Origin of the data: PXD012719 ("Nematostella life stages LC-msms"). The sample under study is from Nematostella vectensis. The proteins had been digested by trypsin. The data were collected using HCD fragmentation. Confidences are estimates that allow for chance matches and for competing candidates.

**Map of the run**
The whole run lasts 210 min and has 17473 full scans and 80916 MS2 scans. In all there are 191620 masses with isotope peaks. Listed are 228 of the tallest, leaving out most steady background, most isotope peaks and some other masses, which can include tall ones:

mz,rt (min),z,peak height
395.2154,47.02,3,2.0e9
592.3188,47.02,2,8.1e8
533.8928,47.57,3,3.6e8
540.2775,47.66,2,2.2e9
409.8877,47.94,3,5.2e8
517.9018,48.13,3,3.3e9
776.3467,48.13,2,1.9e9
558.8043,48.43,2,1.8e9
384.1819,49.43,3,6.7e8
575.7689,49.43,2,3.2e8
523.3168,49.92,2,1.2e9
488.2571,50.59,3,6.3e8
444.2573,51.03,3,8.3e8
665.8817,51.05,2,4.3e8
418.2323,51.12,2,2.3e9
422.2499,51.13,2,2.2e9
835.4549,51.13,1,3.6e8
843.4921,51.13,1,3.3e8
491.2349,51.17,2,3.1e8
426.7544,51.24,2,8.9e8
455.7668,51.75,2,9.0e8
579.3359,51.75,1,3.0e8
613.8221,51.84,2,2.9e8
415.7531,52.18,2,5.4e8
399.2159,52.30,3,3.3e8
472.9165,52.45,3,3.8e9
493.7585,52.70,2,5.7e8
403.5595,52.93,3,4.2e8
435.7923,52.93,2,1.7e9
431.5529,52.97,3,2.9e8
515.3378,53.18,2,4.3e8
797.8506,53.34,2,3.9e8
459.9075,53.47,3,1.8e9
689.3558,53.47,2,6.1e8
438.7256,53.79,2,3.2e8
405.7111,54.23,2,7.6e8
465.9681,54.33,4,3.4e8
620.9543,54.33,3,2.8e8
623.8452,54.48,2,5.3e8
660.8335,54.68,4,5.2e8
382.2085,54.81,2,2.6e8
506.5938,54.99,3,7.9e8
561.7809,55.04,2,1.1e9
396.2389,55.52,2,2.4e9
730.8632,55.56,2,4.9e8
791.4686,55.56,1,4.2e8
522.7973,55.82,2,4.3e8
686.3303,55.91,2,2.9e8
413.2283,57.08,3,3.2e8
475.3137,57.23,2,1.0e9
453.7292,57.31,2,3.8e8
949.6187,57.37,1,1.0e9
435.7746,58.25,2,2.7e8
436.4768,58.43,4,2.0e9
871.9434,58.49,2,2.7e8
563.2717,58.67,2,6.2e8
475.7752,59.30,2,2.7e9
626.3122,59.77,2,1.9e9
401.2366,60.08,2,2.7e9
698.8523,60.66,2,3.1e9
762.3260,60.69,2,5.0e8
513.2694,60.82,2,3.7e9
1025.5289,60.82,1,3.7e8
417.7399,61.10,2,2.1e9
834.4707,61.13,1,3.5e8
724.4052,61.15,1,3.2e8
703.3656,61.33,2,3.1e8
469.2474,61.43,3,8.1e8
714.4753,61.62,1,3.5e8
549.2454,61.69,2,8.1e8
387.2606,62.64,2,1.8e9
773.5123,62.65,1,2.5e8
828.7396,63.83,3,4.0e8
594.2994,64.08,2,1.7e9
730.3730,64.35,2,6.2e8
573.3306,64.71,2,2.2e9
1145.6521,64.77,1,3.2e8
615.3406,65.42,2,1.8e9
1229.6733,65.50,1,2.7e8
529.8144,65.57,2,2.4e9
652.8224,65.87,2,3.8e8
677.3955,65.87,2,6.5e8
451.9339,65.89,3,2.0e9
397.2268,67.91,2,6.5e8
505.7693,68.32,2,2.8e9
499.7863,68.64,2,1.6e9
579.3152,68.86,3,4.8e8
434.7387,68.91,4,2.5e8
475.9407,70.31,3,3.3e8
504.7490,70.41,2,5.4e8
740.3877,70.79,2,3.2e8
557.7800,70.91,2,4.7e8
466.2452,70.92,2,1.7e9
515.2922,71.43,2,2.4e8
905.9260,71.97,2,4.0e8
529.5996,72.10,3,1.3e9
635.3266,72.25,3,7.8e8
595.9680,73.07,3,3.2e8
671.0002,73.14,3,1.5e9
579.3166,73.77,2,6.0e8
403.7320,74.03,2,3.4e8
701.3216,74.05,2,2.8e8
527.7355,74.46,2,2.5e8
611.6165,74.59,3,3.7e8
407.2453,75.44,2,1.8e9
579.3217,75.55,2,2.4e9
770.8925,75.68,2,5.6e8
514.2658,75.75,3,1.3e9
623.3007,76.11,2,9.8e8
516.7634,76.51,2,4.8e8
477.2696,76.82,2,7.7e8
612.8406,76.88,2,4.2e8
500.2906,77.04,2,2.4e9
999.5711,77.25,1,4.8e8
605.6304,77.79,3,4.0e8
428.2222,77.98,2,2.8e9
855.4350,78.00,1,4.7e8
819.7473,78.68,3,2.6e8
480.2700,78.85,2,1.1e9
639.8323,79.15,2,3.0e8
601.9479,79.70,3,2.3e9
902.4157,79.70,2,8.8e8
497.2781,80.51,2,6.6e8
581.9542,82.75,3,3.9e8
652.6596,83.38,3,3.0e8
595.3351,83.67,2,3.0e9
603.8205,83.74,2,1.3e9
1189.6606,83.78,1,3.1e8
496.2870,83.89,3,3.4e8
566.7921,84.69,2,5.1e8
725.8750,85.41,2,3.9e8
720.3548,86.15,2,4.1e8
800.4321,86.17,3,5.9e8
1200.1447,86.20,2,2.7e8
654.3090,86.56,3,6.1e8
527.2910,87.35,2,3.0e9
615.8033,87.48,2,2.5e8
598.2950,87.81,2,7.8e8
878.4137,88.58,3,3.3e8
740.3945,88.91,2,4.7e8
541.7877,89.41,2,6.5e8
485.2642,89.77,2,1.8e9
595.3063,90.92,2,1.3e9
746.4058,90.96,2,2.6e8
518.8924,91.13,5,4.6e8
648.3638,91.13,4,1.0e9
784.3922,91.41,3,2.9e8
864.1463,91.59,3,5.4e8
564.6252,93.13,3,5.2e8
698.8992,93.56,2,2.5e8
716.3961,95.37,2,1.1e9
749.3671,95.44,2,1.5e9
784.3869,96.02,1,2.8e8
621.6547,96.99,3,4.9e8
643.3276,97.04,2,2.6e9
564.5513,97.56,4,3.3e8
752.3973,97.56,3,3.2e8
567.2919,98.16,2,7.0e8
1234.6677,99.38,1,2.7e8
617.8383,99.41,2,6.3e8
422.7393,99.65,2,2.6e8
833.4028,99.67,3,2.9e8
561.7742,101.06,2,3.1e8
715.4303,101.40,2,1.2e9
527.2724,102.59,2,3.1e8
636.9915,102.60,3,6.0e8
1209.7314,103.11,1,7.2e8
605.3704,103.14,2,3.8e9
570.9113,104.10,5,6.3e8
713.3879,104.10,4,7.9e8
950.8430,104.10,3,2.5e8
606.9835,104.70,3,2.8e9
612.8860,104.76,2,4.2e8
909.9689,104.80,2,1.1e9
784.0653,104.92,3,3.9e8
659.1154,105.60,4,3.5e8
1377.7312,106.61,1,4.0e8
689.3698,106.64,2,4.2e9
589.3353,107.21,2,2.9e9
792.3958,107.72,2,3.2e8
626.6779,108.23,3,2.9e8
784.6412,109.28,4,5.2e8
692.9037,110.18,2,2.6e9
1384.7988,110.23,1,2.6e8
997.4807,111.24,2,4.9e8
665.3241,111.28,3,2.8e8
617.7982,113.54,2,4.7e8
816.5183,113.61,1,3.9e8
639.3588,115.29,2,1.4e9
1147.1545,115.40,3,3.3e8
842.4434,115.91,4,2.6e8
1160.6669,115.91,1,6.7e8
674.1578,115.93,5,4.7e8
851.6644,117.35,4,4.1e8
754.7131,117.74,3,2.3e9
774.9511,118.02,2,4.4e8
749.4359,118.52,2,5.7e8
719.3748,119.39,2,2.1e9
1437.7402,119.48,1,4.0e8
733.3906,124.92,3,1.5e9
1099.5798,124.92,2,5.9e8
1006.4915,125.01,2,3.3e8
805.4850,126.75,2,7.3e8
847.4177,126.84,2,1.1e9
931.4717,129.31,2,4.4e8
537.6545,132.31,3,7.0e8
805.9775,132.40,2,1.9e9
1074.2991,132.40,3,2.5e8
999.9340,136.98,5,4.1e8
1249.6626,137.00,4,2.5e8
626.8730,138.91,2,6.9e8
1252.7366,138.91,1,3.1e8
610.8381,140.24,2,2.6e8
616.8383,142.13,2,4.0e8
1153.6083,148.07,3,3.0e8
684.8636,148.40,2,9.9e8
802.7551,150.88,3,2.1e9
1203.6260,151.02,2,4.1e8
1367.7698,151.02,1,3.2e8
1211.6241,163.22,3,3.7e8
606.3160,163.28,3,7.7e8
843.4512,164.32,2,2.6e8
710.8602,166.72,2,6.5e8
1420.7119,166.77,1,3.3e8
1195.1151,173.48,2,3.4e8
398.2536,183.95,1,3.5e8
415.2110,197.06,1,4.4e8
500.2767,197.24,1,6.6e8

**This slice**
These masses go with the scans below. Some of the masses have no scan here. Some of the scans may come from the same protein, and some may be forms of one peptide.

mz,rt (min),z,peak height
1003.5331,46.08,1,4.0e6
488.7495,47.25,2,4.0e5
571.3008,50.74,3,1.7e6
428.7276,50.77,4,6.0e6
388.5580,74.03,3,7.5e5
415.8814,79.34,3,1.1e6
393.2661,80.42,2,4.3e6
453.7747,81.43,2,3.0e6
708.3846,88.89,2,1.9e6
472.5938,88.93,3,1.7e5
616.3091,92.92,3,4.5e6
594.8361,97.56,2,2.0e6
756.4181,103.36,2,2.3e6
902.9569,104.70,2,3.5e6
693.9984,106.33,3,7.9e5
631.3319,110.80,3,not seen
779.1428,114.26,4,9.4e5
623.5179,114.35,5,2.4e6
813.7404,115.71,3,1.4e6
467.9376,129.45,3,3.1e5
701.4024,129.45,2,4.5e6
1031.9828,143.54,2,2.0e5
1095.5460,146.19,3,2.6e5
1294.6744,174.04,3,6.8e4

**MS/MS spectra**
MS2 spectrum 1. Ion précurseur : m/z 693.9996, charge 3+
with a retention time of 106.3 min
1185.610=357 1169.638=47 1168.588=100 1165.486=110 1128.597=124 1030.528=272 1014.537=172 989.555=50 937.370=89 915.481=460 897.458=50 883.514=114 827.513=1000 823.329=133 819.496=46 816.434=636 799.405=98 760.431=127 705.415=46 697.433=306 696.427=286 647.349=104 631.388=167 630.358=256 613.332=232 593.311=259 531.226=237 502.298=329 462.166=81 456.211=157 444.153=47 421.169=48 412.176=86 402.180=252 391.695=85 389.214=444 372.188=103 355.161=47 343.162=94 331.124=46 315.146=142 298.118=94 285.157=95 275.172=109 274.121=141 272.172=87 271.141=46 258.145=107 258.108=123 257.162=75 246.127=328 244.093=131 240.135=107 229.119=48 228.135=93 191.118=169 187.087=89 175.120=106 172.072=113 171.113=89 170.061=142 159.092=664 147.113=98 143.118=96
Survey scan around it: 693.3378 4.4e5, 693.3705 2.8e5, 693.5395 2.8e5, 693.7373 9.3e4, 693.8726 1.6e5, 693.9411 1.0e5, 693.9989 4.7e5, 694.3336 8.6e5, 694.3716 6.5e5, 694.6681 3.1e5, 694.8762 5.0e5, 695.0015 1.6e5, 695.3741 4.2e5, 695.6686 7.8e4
Peaks accounted for: [(147.113, "y1 +K"), (275.172, "y2 +Q"), (389.214, "y3 +N"), (502.298, "y4 +I"), (630.358, "y5 +Q"), (816.434, "y6 +W"), (1030.528, "y8 +DV"), (274.121, "b2 +C(cam)L"), (402.180, "b3 +Q"), (531.226, "b4 +E"), (823.329, "b6 +YE"), (937.370, "b7 +N"), (1165.486, "b9 +LD"), (257.162, "y2-18"), (258.145, "y2-17"), (372.188, "y3-17"), (613.332, "y5-17"), (799.405, "y6-17"), (246.127, "a2"), (228.135, "internal-NL"), (229.119, "internal-LD"), (244.093, "internal-EN"), (258.108, "internal-QE"), (315.146, "internal-WQ"), (343.162, "internal-NLD"), (421.169, "internal-QEY"), (159.092, "imm(W)")]
Candidate: C(cam)LQEYENLDVWQINQK, very strong, 99%
From: DNA replication licensing factor MCM7 (MCM7, A7SEF9)

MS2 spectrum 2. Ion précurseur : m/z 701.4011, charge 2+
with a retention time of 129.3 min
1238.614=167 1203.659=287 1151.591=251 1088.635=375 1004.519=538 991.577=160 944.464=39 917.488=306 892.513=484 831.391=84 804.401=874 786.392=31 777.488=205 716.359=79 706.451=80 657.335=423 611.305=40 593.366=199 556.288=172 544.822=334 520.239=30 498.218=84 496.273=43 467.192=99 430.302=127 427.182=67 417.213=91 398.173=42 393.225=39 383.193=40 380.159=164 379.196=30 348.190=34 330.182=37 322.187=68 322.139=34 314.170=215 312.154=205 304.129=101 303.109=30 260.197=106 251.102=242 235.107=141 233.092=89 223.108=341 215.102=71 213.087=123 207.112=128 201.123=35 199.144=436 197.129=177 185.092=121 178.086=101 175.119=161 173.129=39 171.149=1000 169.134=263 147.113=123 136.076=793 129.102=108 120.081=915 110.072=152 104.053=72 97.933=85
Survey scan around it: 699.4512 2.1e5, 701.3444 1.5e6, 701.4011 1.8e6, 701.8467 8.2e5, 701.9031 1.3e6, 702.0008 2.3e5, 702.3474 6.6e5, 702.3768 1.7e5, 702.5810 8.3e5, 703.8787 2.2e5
Peaks accounted for: [(147.113, "y1 +K"), (260.197, "y2 +I"), (430.302, "y4 +GI"), (593.366, "y5 +Y"), (706.451, "y6 +I"), (777.488, "y7 +A"), (892.513, "y8 +D"), (991.577, "y9 +V"), (1088.635, "y10 +P"), (544.822, "y10^2+"), (1203.659, "y11 +D"), (199.144, "b2 +VV"), (314.170, "b3 +D"), (129.102, "y1-18"), (171.149, "a2"), (312.154, "internal-VDP"), (348.190, "internal-AIY"), (383.193, "internal-PVDA"), (427.182, "internal-DPVD"), (496.273, "internal-PVDAI"), (136.076, "imm(Y)")]
Candidate: VVDPVDAIYGIIK, very strong, 99%
From: DNA replication licensing factor MCM7 (MCM7, A7SEF9)

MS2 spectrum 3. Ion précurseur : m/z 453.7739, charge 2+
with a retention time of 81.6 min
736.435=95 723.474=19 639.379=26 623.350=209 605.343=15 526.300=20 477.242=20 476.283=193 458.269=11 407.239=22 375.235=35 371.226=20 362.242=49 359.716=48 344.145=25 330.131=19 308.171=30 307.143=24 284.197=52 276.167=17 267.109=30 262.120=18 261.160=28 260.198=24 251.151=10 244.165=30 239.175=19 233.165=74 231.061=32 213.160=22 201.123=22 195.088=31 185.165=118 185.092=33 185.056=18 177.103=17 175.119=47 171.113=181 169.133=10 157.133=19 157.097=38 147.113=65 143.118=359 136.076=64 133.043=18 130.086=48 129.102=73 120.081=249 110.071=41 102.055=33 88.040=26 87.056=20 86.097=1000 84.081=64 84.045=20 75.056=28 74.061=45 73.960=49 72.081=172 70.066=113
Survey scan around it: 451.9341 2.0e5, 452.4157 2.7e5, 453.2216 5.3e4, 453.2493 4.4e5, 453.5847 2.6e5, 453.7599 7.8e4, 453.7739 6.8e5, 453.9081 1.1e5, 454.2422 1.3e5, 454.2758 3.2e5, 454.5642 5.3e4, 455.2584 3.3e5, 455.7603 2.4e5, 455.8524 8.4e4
Peaks accounted for: [(175.119, "y1 +R"), (276.167, "y2 +T"), (375.235, "y3 +V"), (476.283, "y4 +T"), (623.350, "y5 +F"), (736.435, "y6 +L"), (171.113, "b2 +GI"), (284.197, "b3 +L"), (458.269, "y4-18"), (605.343, "y5-18"), (359.716, "y6-18^2+"), (143.118, "a2"), (201.123, "internal-TV"), (233.165, "internal-LF-28"), (261.160, "internal-LF"), (72.081, "imm(V)"), (74.061, "imm(T)"), (86.097, "imm(L/I)"), (120.081, "imm(F)")]
Candidate: GILFTVTR, very strong, 99%
From: RNA helicase (NEMVEDRAFT_v1g95706, A7RWA7)

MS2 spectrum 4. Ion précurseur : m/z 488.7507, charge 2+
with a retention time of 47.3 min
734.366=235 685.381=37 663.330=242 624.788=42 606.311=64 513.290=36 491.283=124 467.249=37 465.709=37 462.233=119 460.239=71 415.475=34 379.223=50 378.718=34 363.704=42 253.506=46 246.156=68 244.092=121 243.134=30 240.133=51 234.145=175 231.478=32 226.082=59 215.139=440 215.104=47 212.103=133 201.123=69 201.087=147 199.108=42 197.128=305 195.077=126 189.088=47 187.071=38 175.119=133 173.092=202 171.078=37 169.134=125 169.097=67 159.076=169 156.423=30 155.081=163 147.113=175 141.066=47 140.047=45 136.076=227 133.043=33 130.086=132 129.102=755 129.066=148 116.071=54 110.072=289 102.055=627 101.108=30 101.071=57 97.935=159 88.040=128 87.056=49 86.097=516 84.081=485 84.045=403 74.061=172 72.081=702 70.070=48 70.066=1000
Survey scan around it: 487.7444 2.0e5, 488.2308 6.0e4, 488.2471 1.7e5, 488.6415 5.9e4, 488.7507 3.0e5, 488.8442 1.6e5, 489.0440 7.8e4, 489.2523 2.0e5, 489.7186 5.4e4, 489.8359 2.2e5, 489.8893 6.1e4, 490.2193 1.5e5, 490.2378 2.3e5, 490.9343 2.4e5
Peaks accounted for: [(147.113, "y1 +K"), (491.283, "y5"), (606.311, "y6 +D"), (663.330, "y7 +G"), (734.366, "y8 +A"), (243.134, "b2 +EI"), (129.102, "y1-18"), (130.086, "y1-17"), (102.055, "a1"), (215.139, "a2"), (244.092, "internal-AGD"), (72.081, "imm(V)"), (84.045, "imm(E-18)"), (84.081, "imm(K-17)"), (86.097, "imm(L/I)"), (88.040, "imm(D)"), (101.108, "imm(K)")]
Candidate: EIAGDASSVK, moderate, 80%
From: DNA replication licensing factor MCM7 (MCM7, A7SEF9), if the peptide is right

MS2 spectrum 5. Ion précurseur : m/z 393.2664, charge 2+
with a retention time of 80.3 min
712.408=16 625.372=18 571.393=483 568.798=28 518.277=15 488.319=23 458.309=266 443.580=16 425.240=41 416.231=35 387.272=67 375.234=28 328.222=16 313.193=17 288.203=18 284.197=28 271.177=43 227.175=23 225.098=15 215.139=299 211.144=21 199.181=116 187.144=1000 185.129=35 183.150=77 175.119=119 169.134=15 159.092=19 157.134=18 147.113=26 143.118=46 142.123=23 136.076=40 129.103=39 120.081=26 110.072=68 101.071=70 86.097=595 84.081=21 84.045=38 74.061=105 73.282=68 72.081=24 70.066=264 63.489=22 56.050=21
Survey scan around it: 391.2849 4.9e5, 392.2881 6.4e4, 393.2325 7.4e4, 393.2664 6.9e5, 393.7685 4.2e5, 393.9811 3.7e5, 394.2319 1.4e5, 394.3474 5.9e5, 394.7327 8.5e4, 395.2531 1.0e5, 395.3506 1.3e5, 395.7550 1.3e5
Peaks accounted for: [(175.119, "y1 +R"), (288.203, "y2 +L"), (387.272, "y3 +V"), (458.309, "y4 +A"), (571.393, "y5 +L"), (215.139, "b2 +TL"), (328.222, "b3 +L"), (271.177, "y2-17"), (74.061, "a1"), (187.144, "a2"), (157.134, "internal-LA-28"), (185.129, "internal-LA"), (199.181, "internal-LL-28"), (227.175, "internal-LL"), (284.197, "internal-LAV"), (72.081, "imm(V)"), (86.097, "imm(L/I)")]
Candidate: TLLAVLR, very strong, 99%
From: DNA replication licensing factor MCM7 (MCM7, A7SEF9)

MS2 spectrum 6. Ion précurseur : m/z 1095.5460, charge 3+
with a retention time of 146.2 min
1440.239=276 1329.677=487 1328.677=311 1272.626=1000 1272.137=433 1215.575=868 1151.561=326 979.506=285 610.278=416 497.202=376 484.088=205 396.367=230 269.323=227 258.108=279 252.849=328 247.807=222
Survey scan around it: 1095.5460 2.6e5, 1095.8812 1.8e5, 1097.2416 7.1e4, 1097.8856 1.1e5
Peaks accounted for: [(979.506, "y17^2+"), (1215.575, "y21^2+"), (1272.137, "y22^2+ +I"), (1328.677, "y23^2+ +L"), (258.108, "b2 +EQ"), (497.202, "b4-18"), (610.278, "b5-18")]
Candidate: EQQELLIELDDIAEIDQDLAENVKENTR isolated at M+1, weak, 60%
From: DNA replication licensing factor MCM7 (MCM7, A7SEF9), if the peptide is right

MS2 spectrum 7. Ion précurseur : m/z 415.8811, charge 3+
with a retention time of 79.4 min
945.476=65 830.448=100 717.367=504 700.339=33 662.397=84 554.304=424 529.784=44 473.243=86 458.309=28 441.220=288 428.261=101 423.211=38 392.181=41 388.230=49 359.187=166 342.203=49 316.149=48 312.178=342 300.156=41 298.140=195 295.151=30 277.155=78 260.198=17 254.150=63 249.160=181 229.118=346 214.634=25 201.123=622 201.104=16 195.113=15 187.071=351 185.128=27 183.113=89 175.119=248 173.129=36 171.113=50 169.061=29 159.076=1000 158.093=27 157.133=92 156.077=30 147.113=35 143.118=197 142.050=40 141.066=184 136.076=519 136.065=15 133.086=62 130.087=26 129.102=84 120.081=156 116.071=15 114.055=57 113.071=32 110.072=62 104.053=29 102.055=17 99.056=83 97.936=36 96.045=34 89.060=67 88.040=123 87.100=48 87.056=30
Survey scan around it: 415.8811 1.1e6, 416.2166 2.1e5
Peaks accounted for: [(175.119, "y1 +R"), (312.178, "y2 +H"), (441.220, "y3 +E"), (554.304, "y4 +I"), (717.367, "y5 +Y"), (359.187, "y5^2+"), (830.448, "y6 +I"), (945.476, "y7 +D"), (473.243, "y7^2+"), (529.784, "y8^2+ +L"), (187.071, "b2 +DA"), (300.156, "b3 +L"), (158.093, "y1-17"), (295.151, "y2-17"), (423.211, "y3-18"), (700.339, "y5-17"), (169.061, "b2-18"), (88.040, "a1"), (159.076, "a2"), (157.133, "internal-AL-28"), (185.128, "internal-AL"), (201.123, "internal-LD-28"), (229.118, "internal-LD"), (249.160, "internal-IY-28"), (277.155, "internal-IY"), (342.203, "internal-LDI"), (392.181, "internal-DIY"), (102.055, "imm(E)"), (110.072, "imm(H)"), (136.076, "imm(Y)")]
Candidate: DALDIYIEHR isolated at M+1, very strong, 99%
From: DNA replication licensing factor MCM7 (MCM7, A7SEF9)

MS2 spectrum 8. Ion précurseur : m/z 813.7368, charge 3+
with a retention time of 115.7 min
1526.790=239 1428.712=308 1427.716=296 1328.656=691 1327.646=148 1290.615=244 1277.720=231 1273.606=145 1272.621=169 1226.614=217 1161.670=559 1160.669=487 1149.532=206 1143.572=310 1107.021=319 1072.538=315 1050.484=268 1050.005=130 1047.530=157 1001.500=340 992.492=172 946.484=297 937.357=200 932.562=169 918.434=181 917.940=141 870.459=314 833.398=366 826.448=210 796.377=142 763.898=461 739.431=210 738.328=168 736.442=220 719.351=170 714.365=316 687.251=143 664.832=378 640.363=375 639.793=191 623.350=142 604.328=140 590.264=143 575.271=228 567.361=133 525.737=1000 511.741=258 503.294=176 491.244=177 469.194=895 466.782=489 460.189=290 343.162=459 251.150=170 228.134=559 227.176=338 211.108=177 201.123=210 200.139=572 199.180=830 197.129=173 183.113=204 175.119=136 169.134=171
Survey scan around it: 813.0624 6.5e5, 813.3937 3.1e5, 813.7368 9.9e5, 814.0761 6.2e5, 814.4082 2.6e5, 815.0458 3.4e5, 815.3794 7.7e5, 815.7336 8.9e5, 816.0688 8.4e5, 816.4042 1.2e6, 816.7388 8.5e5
Peaks accounted for: [(175.119, "y1 +R"), (503.294, "y4 +QLS"), (870.459, "y7 +MVH"), (1001.500, "y8 +M"), (1072.538, "y9 +A"), (1143.572, "y10 +A"), (1328.656, "y12 +GQ"), (664.832, "y12^2+"), (1427.716, "y13 +V"), (714.365, "y13^2+"), (1526.790, "y14 +V"), (763.898, "y14^2+"), (992.492, "y18^2+"), (1050.005, "y19^2+ +D"), (1107.021, "y20^2+ +N"), (227.176, "b2 +LL"), (199.180, "a2"), (343.162, "internal-LND"), (1428.712, "y13 iso1")]
Candidate: LLNDDDQVVVGQAAMMVHQLSR, strong, 90%
From: Armadillo segment polarity protein (NEMVEDRAFT_v1g121854, A7SKL8)

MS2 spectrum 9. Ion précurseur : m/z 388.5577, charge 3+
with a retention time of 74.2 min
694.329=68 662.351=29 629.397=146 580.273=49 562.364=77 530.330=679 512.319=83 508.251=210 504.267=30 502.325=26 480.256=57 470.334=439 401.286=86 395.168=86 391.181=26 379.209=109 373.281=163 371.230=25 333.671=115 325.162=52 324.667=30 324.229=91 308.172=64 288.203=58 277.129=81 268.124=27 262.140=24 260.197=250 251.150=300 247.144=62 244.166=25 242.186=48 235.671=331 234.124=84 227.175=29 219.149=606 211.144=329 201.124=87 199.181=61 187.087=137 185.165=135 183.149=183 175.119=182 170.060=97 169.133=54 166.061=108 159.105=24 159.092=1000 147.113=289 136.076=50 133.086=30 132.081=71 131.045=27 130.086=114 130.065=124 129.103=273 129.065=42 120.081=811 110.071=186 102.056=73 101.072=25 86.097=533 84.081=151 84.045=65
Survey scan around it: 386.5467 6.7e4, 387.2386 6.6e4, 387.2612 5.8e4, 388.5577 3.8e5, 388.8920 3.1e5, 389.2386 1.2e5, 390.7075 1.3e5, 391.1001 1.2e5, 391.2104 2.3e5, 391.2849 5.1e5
Peaks accounted for: [(147.113, "y1 +K"), (260.197, "y2 +L"), (373.281, "y3 +L"), (470.334, "y4 +P"), (235.671, "y4^2+"), (251.150, "b2 +IH"), (308.172, "b3 +G"), (379.209, "b4 +A"), (508.251, "b5 +E"), (694.329, "b6 +W"), (129.103, "y1-18"), (130.086, "y1-17"), (242.186, "y2-18"), (480.256, "a5"), (101.072, "internal-GA-28"), (129.065, "internal-GA"), (183.149, "internal-PL-28"), (199.181, "internal-LL-28"), (211.144, "internal-PL"), (227.175, "internal-LL"), (324.229, "internal-PLL"), (395.168, "internal-HGAE"), (84.045, "imm(E-18)"), (84.081, "imm(K-17)"), (86.097, "imm(L/I)"), (102.056, "imm(E)"), (110.071, "imm(H)"), (159.092, "imm(W)")]
Candidate: IHGAEWPLLK, very strong, 99%
From: RNA helicase (NEMVEDRAFT_v1g95706, A7RWA7)

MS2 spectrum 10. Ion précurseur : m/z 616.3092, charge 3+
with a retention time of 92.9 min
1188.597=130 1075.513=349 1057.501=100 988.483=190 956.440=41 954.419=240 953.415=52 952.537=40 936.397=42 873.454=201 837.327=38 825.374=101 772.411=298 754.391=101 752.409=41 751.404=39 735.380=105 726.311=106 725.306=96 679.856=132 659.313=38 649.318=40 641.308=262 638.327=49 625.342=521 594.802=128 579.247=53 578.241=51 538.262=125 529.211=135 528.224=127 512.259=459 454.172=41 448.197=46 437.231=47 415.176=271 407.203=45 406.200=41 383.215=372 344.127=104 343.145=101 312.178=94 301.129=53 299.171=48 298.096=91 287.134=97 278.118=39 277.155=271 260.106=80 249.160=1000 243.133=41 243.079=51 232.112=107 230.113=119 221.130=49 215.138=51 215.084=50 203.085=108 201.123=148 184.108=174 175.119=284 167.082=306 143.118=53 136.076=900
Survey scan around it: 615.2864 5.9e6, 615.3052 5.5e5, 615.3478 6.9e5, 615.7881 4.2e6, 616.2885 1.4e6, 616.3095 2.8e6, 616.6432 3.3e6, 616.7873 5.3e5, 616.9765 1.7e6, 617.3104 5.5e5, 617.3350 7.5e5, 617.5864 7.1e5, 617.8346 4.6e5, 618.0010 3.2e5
Peaks accounted for: [(175.119, "y1 +R"), (312.178, "y2 +H"), (383.215, "y3 +A"), (512.259, "y4 +E"), (625.342, "y5 +L"), (873.454, "y7 +TF"), (437.231, "y7^2+"), (988.483, "y8 +D"), (538.262, "y9^2+ +S"), (1188.597, "y10 +L"), (594.802, "y10^2+"), (679.856, "y12^2+ +GL"), (260.106, "b2 +QM"), (659.313, "b6"), (772.411, "b7 +L"), (1075.513, "b10 +SDT"), (735.380, "y13-17^2+"), (243.079, "b2-17"), (343.145, "b3-18"), (344.127, "b3-17"), (528.224, "b5-18"), (529.211, "b5-17"), (641.308, "b6-18"), (754.391, "b7-18"), (956.440, "b9-18"), (1057.501, "b10-18"), (232.112, "a2"), (201.123, "internal-LS"), (215.138, "internal-LE-28"), (230.113, "internal-TQ"), (243.133, "internal-LE"), (287.134, "internal-TQG"), (299.171, "internal-QGL")]
Candidate: QMTQGLLSDTFLEAHR, very strong, 99%
From: DNA replication licensing factor MCM7 (MCM7, A7SEF9)
Looks chimeric with: YIEVFYHC(cam)V, 2+, precursor 615.29. Ions: b2 277.155, y2 278.118, b3 406.200, y3 415.176, y4 578.241, y5 725.306, y7 953.415

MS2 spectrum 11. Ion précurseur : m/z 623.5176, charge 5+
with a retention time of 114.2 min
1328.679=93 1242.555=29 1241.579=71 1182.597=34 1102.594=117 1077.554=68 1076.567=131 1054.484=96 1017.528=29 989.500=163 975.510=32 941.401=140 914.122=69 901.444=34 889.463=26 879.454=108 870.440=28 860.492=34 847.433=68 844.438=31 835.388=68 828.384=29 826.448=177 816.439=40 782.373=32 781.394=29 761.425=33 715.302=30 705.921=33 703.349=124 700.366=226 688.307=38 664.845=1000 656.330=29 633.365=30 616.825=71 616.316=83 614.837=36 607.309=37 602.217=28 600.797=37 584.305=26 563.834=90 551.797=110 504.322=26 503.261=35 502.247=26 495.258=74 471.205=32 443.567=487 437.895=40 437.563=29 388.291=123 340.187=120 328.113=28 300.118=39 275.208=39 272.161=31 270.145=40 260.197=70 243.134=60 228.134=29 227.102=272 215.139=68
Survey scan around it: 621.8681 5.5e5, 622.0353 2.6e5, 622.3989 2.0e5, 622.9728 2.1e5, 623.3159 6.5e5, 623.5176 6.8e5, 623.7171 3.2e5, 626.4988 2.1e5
Peaks accounted for: [(275.208, "y2 +KK"), (388.291, "y3 +I"), (826.448, "y7"), (989.500, "y8 +Y"), (495.258, "y8^2+"), (1102.594, "y9 +I"), (551.797, "y9^2+"), (616.316, "y10^2+ +E"), (1328.679, "y11 +P"), (664.845, "y11^2+"), (443.567, "y11^3+"), (700.366, "y12^2+ +A"), (879.454, "y16^2+"), (272.161, "b3 +ALS"), (502.247, "b5 +TE"), (688.307, "b7 +AD"), (835.388, "b8 +F"), (1241.579, "b11 +YDK"), (607.309, "y10-18^2+"), (656.330, "y11-17^2+"), (870.440, "y16-18^2+"), (215.139, "internal-EI-28"), (227.102, "internal-PE"), (243.134, "internal-EI"), (340.187, "internal-PEI")]
Candidate: ALSTEADFYDKLASSLAPEIYGHEDIKK isolated at M+2, very strong, 99%
From: DNA replication licensing factor MCM7 (MCM7, A7SEF9)

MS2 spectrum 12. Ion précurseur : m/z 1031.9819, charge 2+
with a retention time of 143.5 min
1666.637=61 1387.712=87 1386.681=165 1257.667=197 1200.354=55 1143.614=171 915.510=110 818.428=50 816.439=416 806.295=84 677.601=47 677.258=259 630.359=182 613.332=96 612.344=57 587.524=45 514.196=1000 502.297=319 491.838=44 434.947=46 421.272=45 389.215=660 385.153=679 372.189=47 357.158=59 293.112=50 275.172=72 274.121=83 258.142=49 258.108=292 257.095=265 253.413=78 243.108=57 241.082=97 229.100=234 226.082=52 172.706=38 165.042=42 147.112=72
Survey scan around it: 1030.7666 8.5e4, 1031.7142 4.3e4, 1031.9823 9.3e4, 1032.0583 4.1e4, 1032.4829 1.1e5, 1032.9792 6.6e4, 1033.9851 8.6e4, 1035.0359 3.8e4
Relative to scan 1, the neutral mass is about 17.03 Da lighter. Shared peaks include scan 1's y1, y2, y3, y4, y5 and y6. Moved by the same mass: that scan's b2 to 257.095, b3 to 385.153, b4 to 514.196, b6 to 806.295.
Peaks accounted for: [(147.112, "y1 +K"), (275.172, "y2 +Q"), (389.215, "y3 +N"), (502.297, "y4 +I"), (630.359, "y5 +Q"), (816.439, "y6 +W"), (915.510, "y7 +V"), (1143.614, "y9 +LD"), (1257.667, "y10 +N"), (1386.681, "y11 +E"), (257.095, "b2 +C(pyrocam)L"), (385.153, "b3 +Q"), (514.196, "b4 +E"), (677.258, "b5 +Y"), (806.295, "b6 +E"), (258.142, "y2-17"), (372.189, "y3-17"), (613.332, "y5-17"), (229.100, "a2"), (357.158, "a3"), (243.108, "internal-NQ"), (258.108, "internal-QE"), (293.112, "internal-EY")]
Candidate: C(pyrocam)LQEYENLDVWQINQK, moderate, 75%
From: DNA replication licensing factor MCM7 (MCM7, A7SEF9), if the peptide is right

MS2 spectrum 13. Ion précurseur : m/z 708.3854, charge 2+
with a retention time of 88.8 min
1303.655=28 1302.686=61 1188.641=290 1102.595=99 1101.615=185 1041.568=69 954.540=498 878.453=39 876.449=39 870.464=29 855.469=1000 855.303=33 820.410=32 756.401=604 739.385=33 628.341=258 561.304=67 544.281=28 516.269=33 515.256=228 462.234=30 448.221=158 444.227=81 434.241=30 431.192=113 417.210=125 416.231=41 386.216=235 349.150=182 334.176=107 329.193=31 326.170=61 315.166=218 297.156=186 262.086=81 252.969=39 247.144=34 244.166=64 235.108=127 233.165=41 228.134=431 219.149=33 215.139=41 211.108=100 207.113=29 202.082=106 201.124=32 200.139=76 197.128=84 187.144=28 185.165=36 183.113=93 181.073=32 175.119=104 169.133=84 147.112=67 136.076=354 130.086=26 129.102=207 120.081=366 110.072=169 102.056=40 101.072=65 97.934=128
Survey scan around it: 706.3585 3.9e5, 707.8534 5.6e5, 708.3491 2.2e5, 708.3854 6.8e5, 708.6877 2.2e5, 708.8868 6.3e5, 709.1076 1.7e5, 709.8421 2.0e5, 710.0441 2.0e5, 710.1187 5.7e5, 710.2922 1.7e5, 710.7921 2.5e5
Peaks accounted for: [(175.119, "y1 +R"), (329.193, "y3 +GP"), (386.216, "y4 +G"), (515.256, "y5 +E"), (628.341, "y6 +I"), (756.401, "y7 +Q"), (855.469, "y8 +V"), (954.540, "y9 +V"), (1101.615, "y10 +F"), (1188.641, "y11 +S"), (1302.686, "y12 +N"), (228.134, "b2 +IN"), (315.166, "b3 +S"), (462.234, "b4 +F"), (561.304, "b5 +V"), (739.385, "y7-17"), (211.108, "b2-17"), (297.156, "b3-18"), (444.227, "b4-18"), (544.281, "b5-17"), (200.139, "a2"), (434.241, "a4"), (202.082, "internal-NS"), (207.113, "internal-SF-28"), (219.149, "internal-FV-28"), (235.108, "internal-SF"), (247.144, "internal-FV"), (334.176, "internal-SFV"), (349.150, "internal-NSF"), (448.221, "internal-NSFV"), (101.072, "imm(Q)"), (102.056, "imm(E)"), (120.081, "imm(F)")]
Candidate: INSFVVQIEGGPR, very strong, 99%
From: RNA helicase (NEMVEDRAFT_v1g95706, A7RWA7)

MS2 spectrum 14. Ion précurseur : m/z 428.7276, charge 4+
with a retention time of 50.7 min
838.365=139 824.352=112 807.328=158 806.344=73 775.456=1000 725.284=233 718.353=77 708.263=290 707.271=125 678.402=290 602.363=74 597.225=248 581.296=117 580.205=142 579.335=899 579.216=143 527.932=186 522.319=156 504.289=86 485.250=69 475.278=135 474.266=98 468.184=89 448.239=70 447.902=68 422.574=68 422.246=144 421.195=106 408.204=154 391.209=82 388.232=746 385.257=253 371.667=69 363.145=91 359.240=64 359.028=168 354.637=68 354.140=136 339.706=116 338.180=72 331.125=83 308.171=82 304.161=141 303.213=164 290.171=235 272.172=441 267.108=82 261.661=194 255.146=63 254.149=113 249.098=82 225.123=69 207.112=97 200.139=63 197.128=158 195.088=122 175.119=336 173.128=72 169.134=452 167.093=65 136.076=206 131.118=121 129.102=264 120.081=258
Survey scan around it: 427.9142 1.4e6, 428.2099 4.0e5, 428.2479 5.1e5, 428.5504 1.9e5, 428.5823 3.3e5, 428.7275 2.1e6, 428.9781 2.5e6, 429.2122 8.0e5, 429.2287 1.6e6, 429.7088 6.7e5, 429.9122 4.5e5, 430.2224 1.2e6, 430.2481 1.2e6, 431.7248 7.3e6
Peaks accounted for: [(175.119, "y1 +R"), (272.172, "y2 +P"), (385.257, "y3 +I"), (522.319, "y4 +H"), (261.661, "y4^2+"), (579.335, "y5 +G"), (290.171, "y5^2+"), (678.402, "y6 +V"), (339.706, "y6^2+"), (775.456, "y7 +P"), (388.232, "y7^2+"), (447.902, "y12^3+"), (838.365, "b7"), (255.146, "y2-17"), (225.123, "b2-17"), (167.093, "internal-GH-28"), (169.134, "internal-VP-28"), (195.088, "internal-GH"), (197.128, "internal-VP"), (249.098, "internal-EH-18"), (254.149, "internal-PVG"), (267.108, "internal-EH"), (308.171, "internal-GHI"), (331.125, "internal-SDQ"), (354.140, "internal-EHS"), (391.209, "internal-PVGH"), (468.184, "internal-HSDQ"), (504.289, "internal-PVGHI"), (448.239, "y12^3+ iso1")]
Candidate: IQEHSDQVPVGHIPR, very strong, 99%
From: DNA replication licensing factor MCM7 (MCM7, A7SEF9)

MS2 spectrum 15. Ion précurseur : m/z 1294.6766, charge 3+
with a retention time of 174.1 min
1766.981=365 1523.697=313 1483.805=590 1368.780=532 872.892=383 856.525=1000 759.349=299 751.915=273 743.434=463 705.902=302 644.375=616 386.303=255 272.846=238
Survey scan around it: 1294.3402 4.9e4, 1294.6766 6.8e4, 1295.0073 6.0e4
Peaks accounted for: [(644.375, "y6"), (743.434, "y7 +V"), (856.525, "y8 +I"), (1368.780, "y13"), (1483.805, "y14 +D"), (1766.981, "y17 +GLI")]
Candidate: FDFTFGKDTAEGVAQELVSAGLIDGQDLVIVAANLQK isolated at M+2, weak, 60%
From: non-specific serine/threonine protein kinase (NEMVEDRAFT_v1g130600, A7ST31), if the peptide is right

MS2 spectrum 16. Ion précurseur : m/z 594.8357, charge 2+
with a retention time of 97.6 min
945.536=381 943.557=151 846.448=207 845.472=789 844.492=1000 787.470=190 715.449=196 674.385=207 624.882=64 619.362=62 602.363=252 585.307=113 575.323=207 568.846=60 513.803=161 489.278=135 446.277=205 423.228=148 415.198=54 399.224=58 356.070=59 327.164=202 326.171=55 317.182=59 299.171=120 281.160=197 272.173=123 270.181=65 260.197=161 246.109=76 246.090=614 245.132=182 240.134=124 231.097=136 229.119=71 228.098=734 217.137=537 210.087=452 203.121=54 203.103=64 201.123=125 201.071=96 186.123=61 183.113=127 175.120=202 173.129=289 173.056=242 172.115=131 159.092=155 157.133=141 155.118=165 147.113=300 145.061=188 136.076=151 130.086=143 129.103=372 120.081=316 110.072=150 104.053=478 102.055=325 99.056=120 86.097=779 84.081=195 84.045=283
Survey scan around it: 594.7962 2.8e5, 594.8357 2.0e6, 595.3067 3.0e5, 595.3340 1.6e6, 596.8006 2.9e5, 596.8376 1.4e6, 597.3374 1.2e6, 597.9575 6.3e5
Peaks accounted for: [(147.113, "y1 +K"), (260.197, "y2 +I"), (446.277, "y3 +W"), (575.323, "y4 +E"), (674.385, "y5 +V"), (787.470, "y6 +L"), (844.492, "y7 +G"), (943.557, "y8 +V"), (145.061, "b2 +GS"), (246.109, "b3 +T"), (129.103, "y1-18"), (130.086, "y1-17"), (513.803, "y9-18^2+"), (228.098, "b3-18"), (327.164, "b4-18"), (270.181, "internal-VGL"), (399.224, "internal-GLVE"), (415.198, "internal-VEW"), (84.045, "imm(E-18)"), (84.081, "imm(K-17)"), (86.097, "imm(L/I)"), (102.055, "imm(E)"), (159.092, "imm(W)")]
Candidate: GSTVGLVEWIK, very strong, 99%
From: RNA helicase (NEMVEDRAFT_v1g95706, A7RWA7)

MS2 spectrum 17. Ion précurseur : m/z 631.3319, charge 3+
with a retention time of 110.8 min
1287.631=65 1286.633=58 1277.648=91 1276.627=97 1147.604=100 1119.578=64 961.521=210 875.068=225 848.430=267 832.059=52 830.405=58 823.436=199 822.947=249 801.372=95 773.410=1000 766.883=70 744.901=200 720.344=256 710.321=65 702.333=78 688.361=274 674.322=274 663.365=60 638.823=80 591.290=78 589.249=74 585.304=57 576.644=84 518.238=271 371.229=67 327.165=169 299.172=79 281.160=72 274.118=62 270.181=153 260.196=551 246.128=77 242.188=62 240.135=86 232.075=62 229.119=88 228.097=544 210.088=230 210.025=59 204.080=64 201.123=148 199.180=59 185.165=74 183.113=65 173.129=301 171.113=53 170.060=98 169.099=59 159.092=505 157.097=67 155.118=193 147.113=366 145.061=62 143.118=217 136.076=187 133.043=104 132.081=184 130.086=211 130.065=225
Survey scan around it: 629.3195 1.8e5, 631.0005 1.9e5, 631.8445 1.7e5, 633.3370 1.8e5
Peaks accounted for: [(147.113, "y1 +K"), (260.196, "y2 +L"), (591.290, "y5 +SED"), (720.344, "y6 +E"), (848.430, "y7 +K"), (961.521, "y8 +I"), (1147.604, "y9 +W"), (1276.627, "y10 +E"), (638.823, "y10^2+"), (688.361, "y11^2+ +V"), (744.901, "y12^2+ +L"), (773.410, "y13^2+ +G"), (822.947, "y14^2+ +V"), (145.061, "b2 +GS"), (130.086, "y1-17"), (242.188, "y2-18"), (702.333, "y6-18"), (228.097, "b3-18"), (327.165, "b4-18"), (143.118, "internal-GL-28"), (157.097, "internal-VG"), (171.113, "internal-GL"), (173.129, "internal-TV-28"), (183.113, "internal-TV-18"), (201.123, "internal-TV"), (229.119, "internal-VE"), (270.181, "internal-VGL"), (371.229, "internal-IKE"), (159.092, "imm(W)")]
Candidate: GSTVGLVEWIKESEDLK isolated at M+2, very strong, 99%
From: RNA helicase (NEMVEDRAFT_v1g95706, A7RWA7)

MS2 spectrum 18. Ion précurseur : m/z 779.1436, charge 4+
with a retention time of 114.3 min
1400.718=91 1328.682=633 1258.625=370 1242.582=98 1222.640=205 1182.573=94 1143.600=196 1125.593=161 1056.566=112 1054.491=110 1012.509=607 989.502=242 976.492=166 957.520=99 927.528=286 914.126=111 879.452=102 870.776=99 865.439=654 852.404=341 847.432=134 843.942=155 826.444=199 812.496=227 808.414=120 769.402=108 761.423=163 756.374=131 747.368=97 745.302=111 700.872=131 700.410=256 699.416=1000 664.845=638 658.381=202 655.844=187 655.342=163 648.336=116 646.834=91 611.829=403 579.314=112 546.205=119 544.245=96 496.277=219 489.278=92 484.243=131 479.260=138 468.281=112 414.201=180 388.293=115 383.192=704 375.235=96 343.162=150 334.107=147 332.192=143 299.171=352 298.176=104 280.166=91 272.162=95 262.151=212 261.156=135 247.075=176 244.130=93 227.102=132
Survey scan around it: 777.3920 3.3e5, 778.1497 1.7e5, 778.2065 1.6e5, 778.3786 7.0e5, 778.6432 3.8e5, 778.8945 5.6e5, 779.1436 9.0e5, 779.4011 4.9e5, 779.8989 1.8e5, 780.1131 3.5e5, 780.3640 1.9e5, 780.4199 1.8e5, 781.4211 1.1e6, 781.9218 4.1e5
Peaks accounted for: [(388.293, "y3 +IKK"), (826.444, "y7"), (989.502, "y8 +Y"), (1328.682, "y11 +PEI"), (664.845, "y11^2+"), (843.942, "y15^2+"), (879.452, "y16^2+ +A"), (870.776, "y23^3+"), (976.492, "y26^3+ +STE"), (272.162, "b3 +ALS"), (655.844, "y11-18^2+"), (484.243, "b5-18")]
Candidate: ALSTEADFYDKLASSLAPEIYGHEDIKK isolated at M+2, strong, 90%
From: DNA replication licensing factor MCM7 (MCM7, A7SEF9)

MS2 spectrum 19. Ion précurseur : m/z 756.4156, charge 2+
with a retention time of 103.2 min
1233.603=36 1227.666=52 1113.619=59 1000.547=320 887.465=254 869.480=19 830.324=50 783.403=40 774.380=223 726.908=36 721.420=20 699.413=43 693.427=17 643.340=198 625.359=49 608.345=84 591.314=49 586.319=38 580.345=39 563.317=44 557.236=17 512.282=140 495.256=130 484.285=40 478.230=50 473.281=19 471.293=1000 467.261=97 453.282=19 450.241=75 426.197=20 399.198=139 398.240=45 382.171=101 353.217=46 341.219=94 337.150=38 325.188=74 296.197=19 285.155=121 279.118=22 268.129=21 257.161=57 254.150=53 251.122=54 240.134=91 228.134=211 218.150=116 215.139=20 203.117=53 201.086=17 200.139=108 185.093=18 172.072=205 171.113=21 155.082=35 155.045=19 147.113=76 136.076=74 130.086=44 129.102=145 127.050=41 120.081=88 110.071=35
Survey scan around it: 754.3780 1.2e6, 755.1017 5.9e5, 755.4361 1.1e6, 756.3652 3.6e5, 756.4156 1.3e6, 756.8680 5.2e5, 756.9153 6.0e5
Peaks accounted for: [(147.113, "y1 +K"), (218.150, "y2 +A"), (471.293, "y5 +PGV"), (586.319, "y6 +D"), (643.340, "y7 +G"), (774.380, "y8 +M"), (887.465, "y9 +L"), (1000.547, "y10 +L"), (1227.666, "y12 +NI"), (172.072, "b2 +GN"), (285.155, "b3 +I"), (399.198, "b4 +N"), (512.282, "b5 +I"), (625.359, "b6 +L"), (129.102, "y1-18"), (130.086, "y1-17"), (200.139, "y2-18"), (155.045, "b2-17"), (268.129, "b3-17"), (382.171, "b4-17"), (495.256, "b5-17"), (608.345, "b6-17"), (721.420, "b7-17"), (257.161, "a3"), (484.285, "a5"), (155.082, "internal-PG"), (171.113, "internal-VA"), (228.134, "internal-NI"), (254.150, "internal-PGV"), (325.188, "internal-PGVA"), (341.219, "internal-INI")]
Candidate: GNINILLMGDPGVAK, very strong, 99%
From: DNA replication licensing factor MCM7 (MCM7, A7SEF9)

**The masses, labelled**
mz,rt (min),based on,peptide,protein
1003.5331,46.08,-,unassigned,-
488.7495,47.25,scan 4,EIAGDASSVK (uncertain),"MCM7, if the peptide is right"
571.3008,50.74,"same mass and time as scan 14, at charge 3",IQEHSDQVPVGHIPR,MCM7
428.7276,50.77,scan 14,IQEHSDQVPVGHIPR,MCM7
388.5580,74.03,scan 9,IHGAEWPLLK,RNA helicase (A7RWA7)
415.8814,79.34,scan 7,DALDIYIEHR isolated at M+1,MCM7
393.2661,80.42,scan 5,TLLAVLR,MCM7
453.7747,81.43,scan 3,GILFTVTR,RNA helicase (A7RWA7)
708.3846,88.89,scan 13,INSFVVQIEGGPR,RNA helicase (A7RWA7)
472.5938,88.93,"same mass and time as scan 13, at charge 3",INSFVVQIEGGPR,RNA helicase (A7RWA7)
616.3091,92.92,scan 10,QMTQGLLSDTFLEAHR,MCM7
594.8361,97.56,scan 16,GSTVGLVEWIK,RNA helicase (A7RWA7)
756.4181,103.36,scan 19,GNINILLMGDPGVAK,MCM7
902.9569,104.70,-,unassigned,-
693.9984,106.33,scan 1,C(cam)LQEYENLDVWQINQK,MCM7
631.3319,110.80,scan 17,GSTVGLVEWIKESEDLK isolated at M+2,RNA helicase (A7RWA7)
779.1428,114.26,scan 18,ALSTEADFYDKLASSLAPEIYGHEDIKK isolated at M+2,MCM7
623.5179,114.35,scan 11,ALSTEADFYDKLASSLAPEIYGHEDIKK isolated at M+2,MCM7
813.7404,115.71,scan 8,LLNDDDQVVVGQAAMMVHQLSR,Armadillo segment polarity protein (A7SKL8)
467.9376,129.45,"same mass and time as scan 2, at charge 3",VVDPVDAIYGIIK,MCM7
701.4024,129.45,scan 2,VVDPVDAIYGIIK,MCM7
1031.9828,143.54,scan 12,C(pyrocam)LQEYENLDVWQINQK (uncertain),"MCM7, if the peptide is right"
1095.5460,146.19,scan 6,EQQELLIELDDIAEIDQDLAENVKENTR isolated at M+1 (uncertain),"MCM7, if the peptide is right"
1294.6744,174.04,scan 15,FDFTFGKDTAEGVAQELVSAGLIDGQDLVIVAANLQK isolated at M+2 (uncertain),"non-specific serine/threonine protein kinase (A7ST31), if the peptide is right"

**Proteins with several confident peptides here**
- Scans 1, 2, 5, 7, 10, 11, 14, 18 and 19: 8 peptides of DNA replication licensing factor MCM7 (MCM7, A7SEF9). These scans cover residues 94-103, 236-250, 286-301, 325-352, 373-387, 605-611, 653-665 and 696-711 of its 719 residues. Scans 4, 6 and 12 may belong here too.
- Scans 3, 9, 13, 16 and 17: 5 peptides of RNA helicase (NEMVEDRAFT_v1g95706, A7RWA7). These scans cover residues 354-378 and 606-628 of its 672 residues.